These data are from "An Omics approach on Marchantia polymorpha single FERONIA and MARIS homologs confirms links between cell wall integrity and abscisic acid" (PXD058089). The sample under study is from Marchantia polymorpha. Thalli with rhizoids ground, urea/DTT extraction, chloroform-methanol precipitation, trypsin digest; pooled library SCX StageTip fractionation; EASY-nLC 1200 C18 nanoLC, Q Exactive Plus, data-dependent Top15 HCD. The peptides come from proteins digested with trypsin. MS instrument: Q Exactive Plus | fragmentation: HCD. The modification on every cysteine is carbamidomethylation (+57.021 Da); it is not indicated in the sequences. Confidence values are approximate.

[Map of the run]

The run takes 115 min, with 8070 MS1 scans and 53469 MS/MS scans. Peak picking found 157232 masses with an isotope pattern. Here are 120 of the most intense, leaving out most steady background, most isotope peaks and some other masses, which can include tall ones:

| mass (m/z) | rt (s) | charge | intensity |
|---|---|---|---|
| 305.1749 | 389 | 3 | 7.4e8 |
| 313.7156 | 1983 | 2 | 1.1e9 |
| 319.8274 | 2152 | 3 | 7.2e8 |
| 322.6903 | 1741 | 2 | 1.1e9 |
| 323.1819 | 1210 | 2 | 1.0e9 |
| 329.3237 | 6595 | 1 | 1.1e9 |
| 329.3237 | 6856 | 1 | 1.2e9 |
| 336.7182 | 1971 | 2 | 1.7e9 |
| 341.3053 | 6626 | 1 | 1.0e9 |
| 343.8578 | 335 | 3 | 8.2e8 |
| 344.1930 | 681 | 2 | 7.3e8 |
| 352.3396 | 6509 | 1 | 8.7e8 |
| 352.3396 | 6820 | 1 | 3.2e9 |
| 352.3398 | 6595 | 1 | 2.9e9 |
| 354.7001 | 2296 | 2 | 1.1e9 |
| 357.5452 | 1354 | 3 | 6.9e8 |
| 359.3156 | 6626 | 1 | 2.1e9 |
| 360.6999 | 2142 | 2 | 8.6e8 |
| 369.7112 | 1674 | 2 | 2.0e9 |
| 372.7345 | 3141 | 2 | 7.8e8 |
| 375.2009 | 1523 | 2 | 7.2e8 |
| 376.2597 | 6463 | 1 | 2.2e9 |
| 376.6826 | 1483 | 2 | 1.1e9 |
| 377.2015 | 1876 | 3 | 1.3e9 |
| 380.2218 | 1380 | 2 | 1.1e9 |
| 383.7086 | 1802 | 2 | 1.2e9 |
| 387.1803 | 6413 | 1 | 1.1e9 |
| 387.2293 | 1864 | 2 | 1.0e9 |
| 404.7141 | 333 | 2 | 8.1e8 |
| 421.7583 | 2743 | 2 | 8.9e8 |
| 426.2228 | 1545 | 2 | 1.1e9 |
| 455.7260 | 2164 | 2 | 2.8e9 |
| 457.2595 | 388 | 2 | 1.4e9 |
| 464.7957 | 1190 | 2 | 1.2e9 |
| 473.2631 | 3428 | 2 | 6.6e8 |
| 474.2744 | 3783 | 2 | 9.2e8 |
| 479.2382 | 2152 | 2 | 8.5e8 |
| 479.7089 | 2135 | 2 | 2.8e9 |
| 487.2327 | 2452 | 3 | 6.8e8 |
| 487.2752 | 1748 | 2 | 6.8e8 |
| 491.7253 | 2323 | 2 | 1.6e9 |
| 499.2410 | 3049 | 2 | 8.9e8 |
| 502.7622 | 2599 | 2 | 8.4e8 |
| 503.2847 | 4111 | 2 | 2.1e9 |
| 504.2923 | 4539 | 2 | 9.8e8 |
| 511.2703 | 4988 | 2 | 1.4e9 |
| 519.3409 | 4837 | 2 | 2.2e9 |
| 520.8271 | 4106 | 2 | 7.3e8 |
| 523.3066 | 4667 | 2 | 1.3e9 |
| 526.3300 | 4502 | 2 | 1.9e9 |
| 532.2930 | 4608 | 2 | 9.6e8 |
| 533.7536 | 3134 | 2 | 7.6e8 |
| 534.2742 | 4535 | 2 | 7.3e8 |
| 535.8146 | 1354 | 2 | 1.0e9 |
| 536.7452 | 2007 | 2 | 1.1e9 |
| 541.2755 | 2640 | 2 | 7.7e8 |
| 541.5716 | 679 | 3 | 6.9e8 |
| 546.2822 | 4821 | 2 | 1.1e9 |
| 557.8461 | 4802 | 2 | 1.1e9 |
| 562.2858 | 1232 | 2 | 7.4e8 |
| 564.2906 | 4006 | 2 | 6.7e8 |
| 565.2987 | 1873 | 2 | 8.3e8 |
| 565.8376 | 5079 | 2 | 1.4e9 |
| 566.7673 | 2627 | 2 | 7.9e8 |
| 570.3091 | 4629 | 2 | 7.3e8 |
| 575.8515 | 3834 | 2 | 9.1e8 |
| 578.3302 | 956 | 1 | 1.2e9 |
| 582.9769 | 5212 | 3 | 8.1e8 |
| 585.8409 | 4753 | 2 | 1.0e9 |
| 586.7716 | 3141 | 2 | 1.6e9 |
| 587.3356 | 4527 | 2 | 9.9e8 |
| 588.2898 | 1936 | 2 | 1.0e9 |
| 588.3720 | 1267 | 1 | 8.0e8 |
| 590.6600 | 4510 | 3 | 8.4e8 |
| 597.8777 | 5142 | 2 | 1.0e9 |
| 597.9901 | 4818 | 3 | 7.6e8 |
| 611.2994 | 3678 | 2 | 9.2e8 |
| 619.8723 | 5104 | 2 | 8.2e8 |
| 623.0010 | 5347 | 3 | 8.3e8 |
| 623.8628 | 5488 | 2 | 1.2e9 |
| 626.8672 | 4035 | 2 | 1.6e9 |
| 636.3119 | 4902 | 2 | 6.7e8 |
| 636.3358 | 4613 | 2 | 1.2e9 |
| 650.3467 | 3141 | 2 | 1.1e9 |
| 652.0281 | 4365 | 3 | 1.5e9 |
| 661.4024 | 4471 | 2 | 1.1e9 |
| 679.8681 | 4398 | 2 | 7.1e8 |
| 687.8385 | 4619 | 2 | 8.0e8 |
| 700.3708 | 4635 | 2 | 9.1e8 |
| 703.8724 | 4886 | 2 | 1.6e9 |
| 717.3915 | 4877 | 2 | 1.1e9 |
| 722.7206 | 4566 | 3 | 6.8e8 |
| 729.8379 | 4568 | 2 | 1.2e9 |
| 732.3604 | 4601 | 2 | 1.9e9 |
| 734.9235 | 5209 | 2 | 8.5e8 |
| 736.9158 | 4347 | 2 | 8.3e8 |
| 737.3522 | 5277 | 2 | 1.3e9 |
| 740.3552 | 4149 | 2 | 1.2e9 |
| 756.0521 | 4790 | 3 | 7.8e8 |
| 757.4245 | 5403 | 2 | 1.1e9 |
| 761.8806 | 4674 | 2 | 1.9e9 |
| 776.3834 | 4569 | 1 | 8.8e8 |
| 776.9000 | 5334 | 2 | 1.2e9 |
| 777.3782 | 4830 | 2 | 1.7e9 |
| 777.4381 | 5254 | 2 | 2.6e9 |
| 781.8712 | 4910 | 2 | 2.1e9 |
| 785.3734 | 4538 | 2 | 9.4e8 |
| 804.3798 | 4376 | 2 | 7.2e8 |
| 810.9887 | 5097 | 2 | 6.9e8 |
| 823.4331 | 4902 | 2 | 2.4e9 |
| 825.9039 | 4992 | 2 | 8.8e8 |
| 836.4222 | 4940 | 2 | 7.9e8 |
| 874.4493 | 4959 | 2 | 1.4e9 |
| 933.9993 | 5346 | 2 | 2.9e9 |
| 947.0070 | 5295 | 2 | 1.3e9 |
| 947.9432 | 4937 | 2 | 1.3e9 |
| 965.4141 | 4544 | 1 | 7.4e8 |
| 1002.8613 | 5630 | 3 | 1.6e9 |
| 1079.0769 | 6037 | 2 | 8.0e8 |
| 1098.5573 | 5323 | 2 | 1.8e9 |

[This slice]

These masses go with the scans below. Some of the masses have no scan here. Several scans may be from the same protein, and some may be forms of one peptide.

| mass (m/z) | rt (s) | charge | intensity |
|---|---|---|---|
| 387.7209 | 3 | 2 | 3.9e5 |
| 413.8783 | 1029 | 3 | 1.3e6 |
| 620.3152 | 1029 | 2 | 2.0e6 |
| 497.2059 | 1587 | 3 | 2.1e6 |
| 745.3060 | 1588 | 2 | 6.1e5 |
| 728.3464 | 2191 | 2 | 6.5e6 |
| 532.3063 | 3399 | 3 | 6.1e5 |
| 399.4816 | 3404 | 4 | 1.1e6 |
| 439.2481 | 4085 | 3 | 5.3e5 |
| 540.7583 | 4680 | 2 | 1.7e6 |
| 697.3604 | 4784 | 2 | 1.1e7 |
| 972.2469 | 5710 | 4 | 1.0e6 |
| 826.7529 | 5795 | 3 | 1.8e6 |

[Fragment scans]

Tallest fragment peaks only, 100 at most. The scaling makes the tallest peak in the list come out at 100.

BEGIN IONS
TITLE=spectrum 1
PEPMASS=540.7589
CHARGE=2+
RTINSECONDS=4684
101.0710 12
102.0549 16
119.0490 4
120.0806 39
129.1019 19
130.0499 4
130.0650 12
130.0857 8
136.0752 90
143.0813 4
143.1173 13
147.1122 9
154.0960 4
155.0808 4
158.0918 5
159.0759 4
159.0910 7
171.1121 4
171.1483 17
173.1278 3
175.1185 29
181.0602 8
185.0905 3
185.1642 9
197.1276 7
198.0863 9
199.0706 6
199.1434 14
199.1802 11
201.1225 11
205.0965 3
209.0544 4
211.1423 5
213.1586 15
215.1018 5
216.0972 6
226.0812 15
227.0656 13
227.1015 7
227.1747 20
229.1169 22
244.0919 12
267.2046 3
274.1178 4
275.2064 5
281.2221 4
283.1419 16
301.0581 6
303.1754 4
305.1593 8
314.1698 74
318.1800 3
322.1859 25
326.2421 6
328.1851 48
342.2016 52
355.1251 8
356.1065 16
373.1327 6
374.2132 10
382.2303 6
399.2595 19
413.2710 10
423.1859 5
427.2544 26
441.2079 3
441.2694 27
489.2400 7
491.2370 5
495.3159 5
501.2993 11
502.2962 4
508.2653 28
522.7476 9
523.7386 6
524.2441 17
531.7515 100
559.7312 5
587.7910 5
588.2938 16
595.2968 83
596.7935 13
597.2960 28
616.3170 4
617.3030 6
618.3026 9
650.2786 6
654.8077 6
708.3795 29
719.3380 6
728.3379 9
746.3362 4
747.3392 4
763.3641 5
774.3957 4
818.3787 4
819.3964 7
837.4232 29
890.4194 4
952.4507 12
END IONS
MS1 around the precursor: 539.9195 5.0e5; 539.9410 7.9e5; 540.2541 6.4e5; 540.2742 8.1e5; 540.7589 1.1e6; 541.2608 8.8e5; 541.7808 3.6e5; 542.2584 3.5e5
Ion assignments:
101.0710 → a1
102.0549 → imm(E)
120.0806 → imm(F)
158.0918 → y1-NH3
159.0910 → imm(W)
175.1185 → y1
216.0972 → a2
226.0812 → b2-H2O
227.0656 → b2-NH3
244.0919 → b2
305.1593 → y2-NH3
322.1859 → y2
355.1251 → b3-H2O
356.1065 → b3-NH3
373.1327 → b3
491.2370 → y3-NH3
508.2653 → y3
531.7515 → p-H2O²⁺
595.2968 → y4
708.3795 → y5
837.4232 → y6
952.4507 → y7
Match: QDELSWFR (very strong)
Protein: ABC-type xenobiotic transporter (AXG93_2550s1470, A0A176VLG8)

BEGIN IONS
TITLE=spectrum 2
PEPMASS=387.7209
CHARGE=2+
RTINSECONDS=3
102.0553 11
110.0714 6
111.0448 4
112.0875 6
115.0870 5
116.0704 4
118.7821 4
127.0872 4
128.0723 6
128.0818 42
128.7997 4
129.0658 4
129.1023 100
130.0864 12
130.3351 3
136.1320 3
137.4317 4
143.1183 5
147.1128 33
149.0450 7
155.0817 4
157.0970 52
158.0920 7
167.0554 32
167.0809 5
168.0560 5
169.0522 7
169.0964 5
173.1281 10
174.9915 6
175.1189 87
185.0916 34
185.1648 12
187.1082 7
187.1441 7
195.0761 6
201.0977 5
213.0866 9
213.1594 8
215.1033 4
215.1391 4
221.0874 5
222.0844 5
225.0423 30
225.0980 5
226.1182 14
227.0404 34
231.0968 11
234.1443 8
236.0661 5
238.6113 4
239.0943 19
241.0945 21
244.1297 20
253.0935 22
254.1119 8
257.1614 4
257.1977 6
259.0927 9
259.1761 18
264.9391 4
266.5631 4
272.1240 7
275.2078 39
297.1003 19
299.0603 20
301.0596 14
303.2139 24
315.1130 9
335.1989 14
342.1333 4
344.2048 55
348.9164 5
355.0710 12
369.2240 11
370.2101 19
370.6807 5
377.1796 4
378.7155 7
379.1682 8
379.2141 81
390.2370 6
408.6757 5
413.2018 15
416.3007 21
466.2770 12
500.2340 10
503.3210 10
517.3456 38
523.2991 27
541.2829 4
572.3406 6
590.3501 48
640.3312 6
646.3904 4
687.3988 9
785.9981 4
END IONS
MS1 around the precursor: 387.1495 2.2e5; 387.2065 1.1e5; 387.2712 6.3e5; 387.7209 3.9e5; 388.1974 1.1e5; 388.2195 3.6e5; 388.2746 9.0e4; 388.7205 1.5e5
Ion assignments:
129.1023 → y1-H2O
130.0864 → y1-NH3
147.1128 → y1
157.0970 → a2
167.0809 → b2-H2O
185.0916 → b2
244.1297 → a3
254.1119 → b3-H2O
257.1977 → y2-H2O
272.1240 → b3
275.2078 → y2
335.1989 → y6-H2O²⁺
344.2048 → y6²⁺
378.7155 → p-H2O²⁺
390.2370 → y3
413.2018 → int(PSLD)
500.2340 → b5
503.3210 → y4
572.3406 → y5-H2O
590.3501 → y5
687.3988 → y6
Match: SPSLDKK (very strong)
Protein: ABC-type xenobiotic transporter (AXG93_2550s1470, A0A176VLG8)

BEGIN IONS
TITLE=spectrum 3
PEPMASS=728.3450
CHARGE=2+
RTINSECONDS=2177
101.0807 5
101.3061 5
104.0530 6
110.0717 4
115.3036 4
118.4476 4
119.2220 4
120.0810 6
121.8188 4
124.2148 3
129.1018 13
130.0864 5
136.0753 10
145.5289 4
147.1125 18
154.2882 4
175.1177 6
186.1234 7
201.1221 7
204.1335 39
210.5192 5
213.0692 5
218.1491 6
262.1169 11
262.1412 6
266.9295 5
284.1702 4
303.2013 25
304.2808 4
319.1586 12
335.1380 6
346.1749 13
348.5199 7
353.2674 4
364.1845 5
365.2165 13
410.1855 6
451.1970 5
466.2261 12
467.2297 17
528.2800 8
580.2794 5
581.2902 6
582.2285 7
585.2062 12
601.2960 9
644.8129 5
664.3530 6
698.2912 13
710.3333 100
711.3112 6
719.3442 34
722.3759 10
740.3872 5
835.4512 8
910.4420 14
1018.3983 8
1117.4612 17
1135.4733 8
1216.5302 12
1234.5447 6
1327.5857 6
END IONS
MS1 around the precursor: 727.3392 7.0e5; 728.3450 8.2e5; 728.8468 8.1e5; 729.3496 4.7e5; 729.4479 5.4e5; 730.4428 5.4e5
Ion assignments: no ion series assigned
Match: no peptide assigned

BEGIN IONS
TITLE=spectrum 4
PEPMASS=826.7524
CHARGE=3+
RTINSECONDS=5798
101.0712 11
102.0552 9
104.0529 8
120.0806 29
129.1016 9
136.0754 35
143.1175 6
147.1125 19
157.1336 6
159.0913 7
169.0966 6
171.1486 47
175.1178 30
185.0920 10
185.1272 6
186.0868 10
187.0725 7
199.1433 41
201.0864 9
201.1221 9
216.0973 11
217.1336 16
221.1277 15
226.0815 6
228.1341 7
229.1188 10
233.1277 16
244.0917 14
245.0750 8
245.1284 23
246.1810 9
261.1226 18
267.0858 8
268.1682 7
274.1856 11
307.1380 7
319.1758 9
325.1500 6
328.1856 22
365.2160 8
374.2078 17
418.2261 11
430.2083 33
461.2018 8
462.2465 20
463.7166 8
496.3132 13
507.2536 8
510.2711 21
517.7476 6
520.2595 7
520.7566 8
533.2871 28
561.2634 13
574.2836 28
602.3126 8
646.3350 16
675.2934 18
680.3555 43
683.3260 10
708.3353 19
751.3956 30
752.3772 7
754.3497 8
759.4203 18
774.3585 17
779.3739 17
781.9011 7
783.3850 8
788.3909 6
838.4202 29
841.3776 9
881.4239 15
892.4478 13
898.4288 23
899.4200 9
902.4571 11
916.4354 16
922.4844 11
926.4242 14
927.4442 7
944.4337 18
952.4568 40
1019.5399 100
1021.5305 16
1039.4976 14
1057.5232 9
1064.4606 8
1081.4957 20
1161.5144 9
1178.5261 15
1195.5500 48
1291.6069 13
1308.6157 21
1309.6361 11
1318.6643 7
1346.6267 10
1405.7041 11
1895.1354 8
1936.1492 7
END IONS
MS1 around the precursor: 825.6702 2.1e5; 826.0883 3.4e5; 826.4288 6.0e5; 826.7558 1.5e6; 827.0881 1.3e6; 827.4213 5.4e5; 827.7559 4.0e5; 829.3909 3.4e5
Ion assignments:
102.0552 → imm(E)
104.0529 → imm(M)
120.0806 → imm(F)
171.1486 → a2
175.1178 → y1
199.1433 → b2
274.1856 → y2
328.1856 → b3
462.2465 → y4
496.3132 → int(PATLL)
533.2871 → y5
675.2934 → b6
680.3555 → y6
751.3956 → y7
754.3497 → b7-H2O
838.4202 → y8
902.4571 → y17²⁺
916.4354 → a9
926.4242 → b9-H2O
944.4337 → b9
952.4568 → y9
1039.4976 → b10-H2O
1057.5232 → b10
1064.4606 → y10-NH3
1081.4957 → y10
1178.5261 → y11-NH3
1195.5500 → y11
1291.6069 → y12-NH3
1308.6157 → y12
Match: VVEMDTPATLLLNENSAFAGMVR (very strong)
Protein: ABC-type xenobiotic transporter (AXG93_2550s1470, A0A176VLG8)

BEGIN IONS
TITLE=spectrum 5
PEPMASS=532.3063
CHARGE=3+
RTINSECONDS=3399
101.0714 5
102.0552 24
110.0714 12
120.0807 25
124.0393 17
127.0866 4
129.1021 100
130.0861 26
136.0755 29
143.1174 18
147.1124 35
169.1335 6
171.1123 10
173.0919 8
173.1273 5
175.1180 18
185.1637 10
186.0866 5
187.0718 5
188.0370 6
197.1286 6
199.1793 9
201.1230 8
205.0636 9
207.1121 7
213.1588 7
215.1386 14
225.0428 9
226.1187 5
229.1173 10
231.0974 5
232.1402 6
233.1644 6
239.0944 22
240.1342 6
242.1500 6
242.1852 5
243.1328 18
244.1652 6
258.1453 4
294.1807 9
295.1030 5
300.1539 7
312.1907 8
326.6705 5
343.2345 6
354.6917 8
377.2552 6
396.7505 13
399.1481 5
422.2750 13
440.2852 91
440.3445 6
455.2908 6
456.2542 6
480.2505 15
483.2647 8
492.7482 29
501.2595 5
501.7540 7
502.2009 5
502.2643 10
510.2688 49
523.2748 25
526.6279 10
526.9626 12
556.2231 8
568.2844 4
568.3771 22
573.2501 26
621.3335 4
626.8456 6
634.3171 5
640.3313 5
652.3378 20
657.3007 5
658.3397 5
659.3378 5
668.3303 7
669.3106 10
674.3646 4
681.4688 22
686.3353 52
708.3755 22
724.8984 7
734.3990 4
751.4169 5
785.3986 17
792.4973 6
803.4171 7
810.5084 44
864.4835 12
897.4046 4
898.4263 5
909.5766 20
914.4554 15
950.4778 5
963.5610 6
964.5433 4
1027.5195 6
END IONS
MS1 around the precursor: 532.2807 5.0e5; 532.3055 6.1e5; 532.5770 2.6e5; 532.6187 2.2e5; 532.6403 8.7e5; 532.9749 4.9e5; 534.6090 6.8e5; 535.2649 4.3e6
Ion assignments:
102.0552 → imm(E)
129.1021 → y1-H2O
130.0861 → y1-NH3
147.1124 → y1
240.1342 → b2-H2O
258.1453 → b2
294.1807 → int(PPV)
300.1539 → int(DAL)
343.2345 → y3
396.7505 → y7-H2O²⁺
422.2750 → y4-H2O
440.2852 → y4
455.2908 → y8²⁺
526.6279 → p-NH3³⁺
526.9626 → p-NH3³⁺ isotope
556.2231 → b5-NH3
568.3771 → y5
573.2501 → b5
626.8456 → b11²⁺
658.3397 → a6
668.3303 → b6-H2O
669.3106 → b6-NH3
681.4688 → y6
686.3353 → b6
724.8984 → b13²⁺
785.3986 → b7
792.4973 → y7-H2O
810.5084 → y7
897.4046 → b8-NH3
909.5766 → y8
914.4554 → b8
1027.5195 → b9
Match: KEEDALVEIKPPVK (very strong)
Protein: TATA box binding protein associated factor (TAF) histone-like fold domain-containing protein (AXG93_723s1000, A0A176VBH1)

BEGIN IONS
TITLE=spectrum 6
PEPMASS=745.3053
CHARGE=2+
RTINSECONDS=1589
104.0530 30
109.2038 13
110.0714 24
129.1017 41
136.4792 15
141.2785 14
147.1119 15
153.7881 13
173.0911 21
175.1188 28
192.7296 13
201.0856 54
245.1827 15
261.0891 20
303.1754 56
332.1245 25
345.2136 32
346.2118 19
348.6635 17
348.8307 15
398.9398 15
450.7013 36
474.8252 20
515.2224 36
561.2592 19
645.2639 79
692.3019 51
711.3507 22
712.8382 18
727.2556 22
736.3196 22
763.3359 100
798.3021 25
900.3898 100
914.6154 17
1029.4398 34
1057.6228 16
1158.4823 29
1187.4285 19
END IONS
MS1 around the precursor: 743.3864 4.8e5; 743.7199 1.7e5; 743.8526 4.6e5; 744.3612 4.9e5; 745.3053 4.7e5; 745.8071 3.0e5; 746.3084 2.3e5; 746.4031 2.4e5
Ion assignments:
104.0530 → imm(M)
110.0714 → imm(H)
173.0911 → a2
175.1188 → y1
201.0856 → b2
261.0891 → int(EM)
303.1754 → y2
332.1245 → b3
450.7013 → y7²⁺
515.2224 → y8²⁺
561.2592 → y4
645.2639 → y10²⁺
692.3019 → y5
763.3359 → y6
798.3021 → b7
900.3898 → y7
1029.4398 → y8
1158.4823 → y9
1187.4285 → b10
Match: AEMEEHAMEEQR (very strong)
Protein: ABC-type xenobiotic transporter (AXG93_2550s1470, A0A176VLG8)

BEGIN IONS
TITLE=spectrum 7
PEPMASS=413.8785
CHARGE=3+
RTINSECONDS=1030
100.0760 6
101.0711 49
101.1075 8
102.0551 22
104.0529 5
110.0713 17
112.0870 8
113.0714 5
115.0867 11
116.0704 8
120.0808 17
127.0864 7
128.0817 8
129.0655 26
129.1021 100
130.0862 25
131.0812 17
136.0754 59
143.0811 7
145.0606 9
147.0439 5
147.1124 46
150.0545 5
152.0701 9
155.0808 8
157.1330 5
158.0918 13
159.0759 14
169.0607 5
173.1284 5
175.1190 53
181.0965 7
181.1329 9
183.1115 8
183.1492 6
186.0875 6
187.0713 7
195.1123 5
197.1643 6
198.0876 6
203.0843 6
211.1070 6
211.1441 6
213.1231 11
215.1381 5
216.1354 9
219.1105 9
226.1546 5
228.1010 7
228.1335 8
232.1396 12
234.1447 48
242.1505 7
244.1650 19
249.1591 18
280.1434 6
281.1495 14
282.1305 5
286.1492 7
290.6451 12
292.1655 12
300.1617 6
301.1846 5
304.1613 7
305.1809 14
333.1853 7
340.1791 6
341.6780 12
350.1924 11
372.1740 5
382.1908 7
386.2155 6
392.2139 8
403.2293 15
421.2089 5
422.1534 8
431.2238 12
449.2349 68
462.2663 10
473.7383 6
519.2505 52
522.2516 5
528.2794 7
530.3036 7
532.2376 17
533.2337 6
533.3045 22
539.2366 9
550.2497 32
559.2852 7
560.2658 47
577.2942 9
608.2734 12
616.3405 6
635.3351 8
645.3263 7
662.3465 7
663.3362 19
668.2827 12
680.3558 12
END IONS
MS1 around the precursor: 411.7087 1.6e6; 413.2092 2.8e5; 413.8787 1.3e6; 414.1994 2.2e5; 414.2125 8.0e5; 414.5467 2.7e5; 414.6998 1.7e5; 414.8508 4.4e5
Ion assignments:
101.0711 → imm(Q)
101.1075 → a1
102.0551 → imm(E)
129.1021 → y1-H2O
130.0862 → y1-NH3
136.0754 → imm(Y)
147.1124 → y1
211.1070 → b3²⁺
216.1354 → y2-H2O
234.1447 → y2
280.1434 → y6-H2O²⁺
292.1655 → b2
305.1809 → y3
372.1740 → int(EEL)
392.2139 → y4
421.2089 → b3
422.1534 → int(YEE)
431.2238 → y5-H2O
449.2349 → y5
522.2516 → a4
532.2376 → b4-H2O
550.2497 → b4
559.2852 → y6-H2O
560.2658 → y6-NH3
577.2942 → y6
635.3351 → a5
645.3263 → b5-H2O
663.3362 → b5
Match: KYEELQGSASK (very strong)
Protein: Uncharacterized protein (AXG93_3960s1220, A0A176VIT5)

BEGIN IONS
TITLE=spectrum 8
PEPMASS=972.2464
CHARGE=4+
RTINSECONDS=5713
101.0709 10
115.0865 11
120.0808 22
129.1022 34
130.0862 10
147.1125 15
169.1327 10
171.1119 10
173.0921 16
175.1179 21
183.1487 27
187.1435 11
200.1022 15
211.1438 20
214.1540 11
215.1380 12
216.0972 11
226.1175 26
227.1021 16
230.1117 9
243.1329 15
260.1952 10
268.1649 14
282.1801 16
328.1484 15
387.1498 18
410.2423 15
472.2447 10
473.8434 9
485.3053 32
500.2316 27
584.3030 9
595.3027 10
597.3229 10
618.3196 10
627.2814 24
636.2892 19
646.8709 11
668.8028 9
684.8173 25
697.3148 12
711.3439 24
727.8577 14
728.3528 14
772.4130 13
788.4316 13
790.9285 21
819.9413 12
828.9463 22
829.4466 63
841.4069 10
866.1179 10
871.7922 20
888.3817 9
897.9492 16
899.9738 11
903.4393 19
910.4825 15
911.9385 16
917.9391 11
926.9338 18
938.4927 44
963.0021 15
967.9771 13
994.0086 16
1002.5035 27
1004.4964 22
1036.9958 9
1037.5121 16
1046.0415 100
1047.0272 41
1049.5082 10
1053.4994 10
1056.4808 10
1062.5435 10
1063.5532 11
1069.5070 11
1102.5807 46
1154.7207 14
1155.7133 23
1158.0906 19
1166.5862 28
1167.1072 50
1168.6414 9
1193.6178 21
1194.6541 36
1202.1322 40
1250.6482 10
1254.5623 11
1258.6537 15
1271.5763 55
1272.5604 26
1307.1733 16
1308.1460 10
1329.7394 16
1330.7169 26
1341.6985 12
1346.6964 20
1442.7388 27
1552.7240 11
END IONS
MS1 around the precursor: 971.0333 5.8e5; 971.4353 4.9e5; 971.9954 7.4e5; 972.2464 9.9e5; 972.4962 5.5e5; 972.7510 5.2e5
Ion assignments:
101.0709 → imm(Q)
115.0865 → a2
120.0808 → imm(F)
129.1022 → y1-H2O
130.0862 → y1-NH3
147.1125 → y1
230.1117 → a3
268.1649 → int(GPL)
282.1801 → int(PLA)
387.1498 → b4
485.3053 → y5
500.2316 → b5
627.2814 → b12-H2O²⁺
636.2892 → b12²⁺
684.8173 → b13²⁺
772.4130 → y15²⁺
871.7922 → y25³⁺
938.4927 → y18²⁺
994.0086 → y19-NH3²⁺
1002.5035 → y19²⁺
1037.5121 → y20-NH3²⁺
1046.0415 → y20²⁺
1056.4808 → b10
1102.5807 → y21²⁺
1158.0906 → y22-NH3²⁺
1166.5862 → y33³⁺
1193.6178 → y23-NH3²⁺
1202.1322 → y23²⁺
1254.5623 → b12-NH3
1258.6537 → y12
1271.5763 → b12
1307.1733 → y25²⁺
1552.7240 → b15
Match: AADELKPDSETNPLAQLSQGFQATIQTATKEDGPLAK selected as M+2 (strong)
Protein: Uncharacterized protein (AXG93_3960s1220, A0A176VIT5)

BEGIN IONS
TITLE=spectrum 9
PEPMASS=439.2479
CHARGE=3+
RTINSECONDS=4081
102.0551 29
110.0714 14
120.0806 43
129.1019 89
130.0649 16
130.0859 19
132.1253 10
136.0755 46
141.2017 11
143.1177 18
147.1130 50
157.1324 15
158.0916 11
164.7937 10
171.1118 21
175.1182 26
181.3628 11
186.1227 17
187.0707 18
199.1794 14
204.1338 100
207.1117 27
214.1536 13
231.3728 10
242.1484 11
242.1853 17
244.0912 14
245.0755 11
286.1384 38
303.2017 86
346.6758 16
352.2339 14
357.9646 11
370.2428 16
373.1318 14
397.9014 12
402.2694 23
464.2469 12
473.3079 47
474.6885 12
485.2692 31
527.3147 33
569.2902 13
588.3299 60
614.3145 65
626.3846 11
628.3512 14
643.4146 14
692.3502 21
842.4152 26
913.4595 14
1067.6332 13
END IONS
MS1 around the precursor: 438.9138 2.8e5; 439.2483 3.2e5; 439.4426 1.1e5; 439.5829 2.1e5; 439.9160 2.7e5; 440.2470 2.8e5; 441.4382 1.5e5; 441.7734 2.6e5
Ion assignments:
102.0551 → imm(E)
129.1019 → y1-H2O
130.0859 → y1-NH3
143.1177 → int(AV-CO)
147.1130 → y1
171.1118 → int(AV)
186.1227 → y2-H2O
187.0707 → int(DA)
204.1338 → y2
214.1536 → int(LQ-CO)
242.1484 → int(LQ)
242.1853 → b2
244.0912 → int(QD)
245.0755 → int(DE)
286.1384 → int(DAV)
303.2017 → y3
352.2339 → b3-H2O
370.2428 → b3
373.1318 → int(QDE)
402.2694 → y4
464.2469 → y9-H2O²⁺
473.3079 → y5
485.2692 → b4
588.3299 → y6
614.3145 → b5
842.4152 → b7
913.4595 → b8
Match: KLQDELDAVVGK selected as M+1 (very strong)
Protein: Cytochrome P450 (AXG93_3507s1150, A0A176VFM0)

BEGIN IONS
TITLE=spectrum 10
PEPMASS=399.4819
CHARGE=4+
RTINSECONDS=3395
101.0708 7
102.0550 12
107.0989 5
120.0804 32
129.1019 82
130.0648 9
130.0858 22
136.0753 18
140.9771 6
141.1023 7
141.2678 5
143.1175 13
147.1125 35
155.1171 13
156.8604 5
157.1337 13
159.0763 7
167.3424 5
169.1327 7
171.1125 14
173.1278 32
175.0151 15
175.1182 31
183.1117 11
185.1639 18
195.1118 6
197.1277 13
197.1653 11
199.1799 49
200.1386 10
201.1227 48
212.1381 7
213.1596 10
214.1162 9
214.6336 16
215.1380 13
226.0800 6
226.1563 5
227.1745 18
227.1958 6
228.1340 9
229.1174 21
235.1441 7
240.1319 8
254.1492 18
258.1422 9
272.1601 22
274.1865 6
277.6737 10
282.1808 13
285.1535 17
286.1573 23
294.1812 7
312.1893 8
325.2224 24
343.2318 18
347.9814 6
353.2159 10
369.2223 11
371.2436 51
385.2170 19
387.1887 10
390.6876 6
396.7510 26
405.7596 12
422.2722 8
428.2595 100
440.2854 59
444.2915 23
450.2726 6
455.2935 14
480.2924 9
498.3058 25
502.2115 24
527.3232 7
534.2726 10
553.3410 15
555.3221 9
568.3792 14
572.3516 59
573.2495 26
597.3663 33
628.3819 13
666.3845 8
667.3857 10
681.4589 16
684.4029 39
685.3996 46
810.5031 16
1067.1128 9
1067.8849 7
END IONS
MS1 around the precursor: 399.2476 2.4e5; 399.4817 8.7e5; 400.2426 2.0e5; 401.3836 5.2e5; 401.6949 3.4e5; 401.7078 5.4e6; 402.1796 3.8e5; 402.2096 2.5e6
The same neutral mass as scan 5, at another charge and at about the same time. Shared peaks include that scan's b5, y1, y3, y4, y5, y6, y7 and y8²⁺.
Ion assignments:
102.0550 → imm(E)
129.1019 → y1-H2O
130.0858 → y1-NH3
147.1125 → y1
240.1319 → b2-H2O
258.1422 → b2
325.2224 → y3-H2O
343.2318 → y3
387.1887 → b3
396.7510 → y7-H2O²⁺
405.7596 → y7²⁺
422.2722 → y4-H2O
440.2854 → y4
455.2935 → y8²⁺
502.2115 → b4
568.3792 → y5
573.2495 → b5
681.4589 → y6
810.5031 → y7
Match: KEEDALVEIKPPVK (very strong)
Protein: TATA box binding protein associated factor (TAF) histone-like fold domain-containing protein (AXG93_723s1000, A0A176VBH1)

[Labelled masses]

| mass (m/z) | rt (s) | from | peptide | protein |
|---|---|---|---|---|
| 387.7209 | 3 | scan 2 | SPSLDKK | ABC-type xenobiotic transporter (A0A176VLG8) |
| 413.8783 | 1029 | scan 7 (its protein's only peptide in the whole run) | KYEELQGSASK | Uncharacterized protein (A0A176VIT5) (rests on one peptide) |
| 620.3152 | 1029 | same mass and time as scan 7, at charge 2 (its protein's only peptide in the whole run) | KYEELQGSASK | Uncharacterized protein (A0A176VIT5) (rests on one peptide) |
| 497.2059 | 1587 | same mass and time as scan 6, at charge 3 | AEMEEHAMEEQR | ABC-type xenobiotic transporter (A0A176VLG8) |
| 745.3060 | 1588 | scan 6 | AEMEEHAMEEQR | ABC-type xenobiotic transporter (A0A176VLG8) |
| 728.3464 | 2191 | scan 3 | not assigned | - |
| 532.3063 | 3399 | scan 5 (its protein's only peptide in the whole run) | KEEDALVEIKPPVK | TATA box binding protein associated factor (TAF) histone-like fold domain-containing protein (A0A176VBH1) (rests on one peptide) |
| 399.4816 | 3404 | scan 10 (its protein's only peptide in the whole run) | KEEDALVEIKPPVK | TATA box binding protein associated factor (TAF) histone-like fold domain-containing protein (A0A176VBH1) (rests on one peptide) |
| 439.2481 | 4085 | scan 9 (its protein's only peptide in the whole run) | KLQDELDAVVGK selected as M+1 | Cytochrome P450 (A0A176VFM0) (rests on one peptide) |
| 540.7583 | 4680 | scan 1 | QDELSWFR | ABC-type xenobiotic transporter (A0A176VLG8) |
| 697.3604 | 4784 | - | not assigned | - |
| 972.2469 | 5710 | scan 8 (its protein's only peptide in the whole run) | AADELKPDSETNPLAQLSQGFQATIQTATKEDGPLAK selected as M+2 | Uncharacterized protein (A0A176VIT5) (rests on one peptide) |
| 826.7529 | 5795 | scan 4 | VVEMDTPATLLLNENSAFAGMVR | ABC-type xenobiotic transporter (A0A176VLG8) |

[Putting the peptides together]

- Scans 1, 2, 4 and 6: 4 peptides of ABC-type xenobiotic transporter (AXG93_2550s1470, A0A176VLG8). These scans cover residues 513-520, 878-884, 1462-1484 and 1506-1517 of its 1640 residues.
- Scans 7 and 8: 2 peptides of Uncharacterized protein (AXG93_3960s1220, A0A176VIT5). These scans cover residues 319-329 and 343-379 of its 593 residues.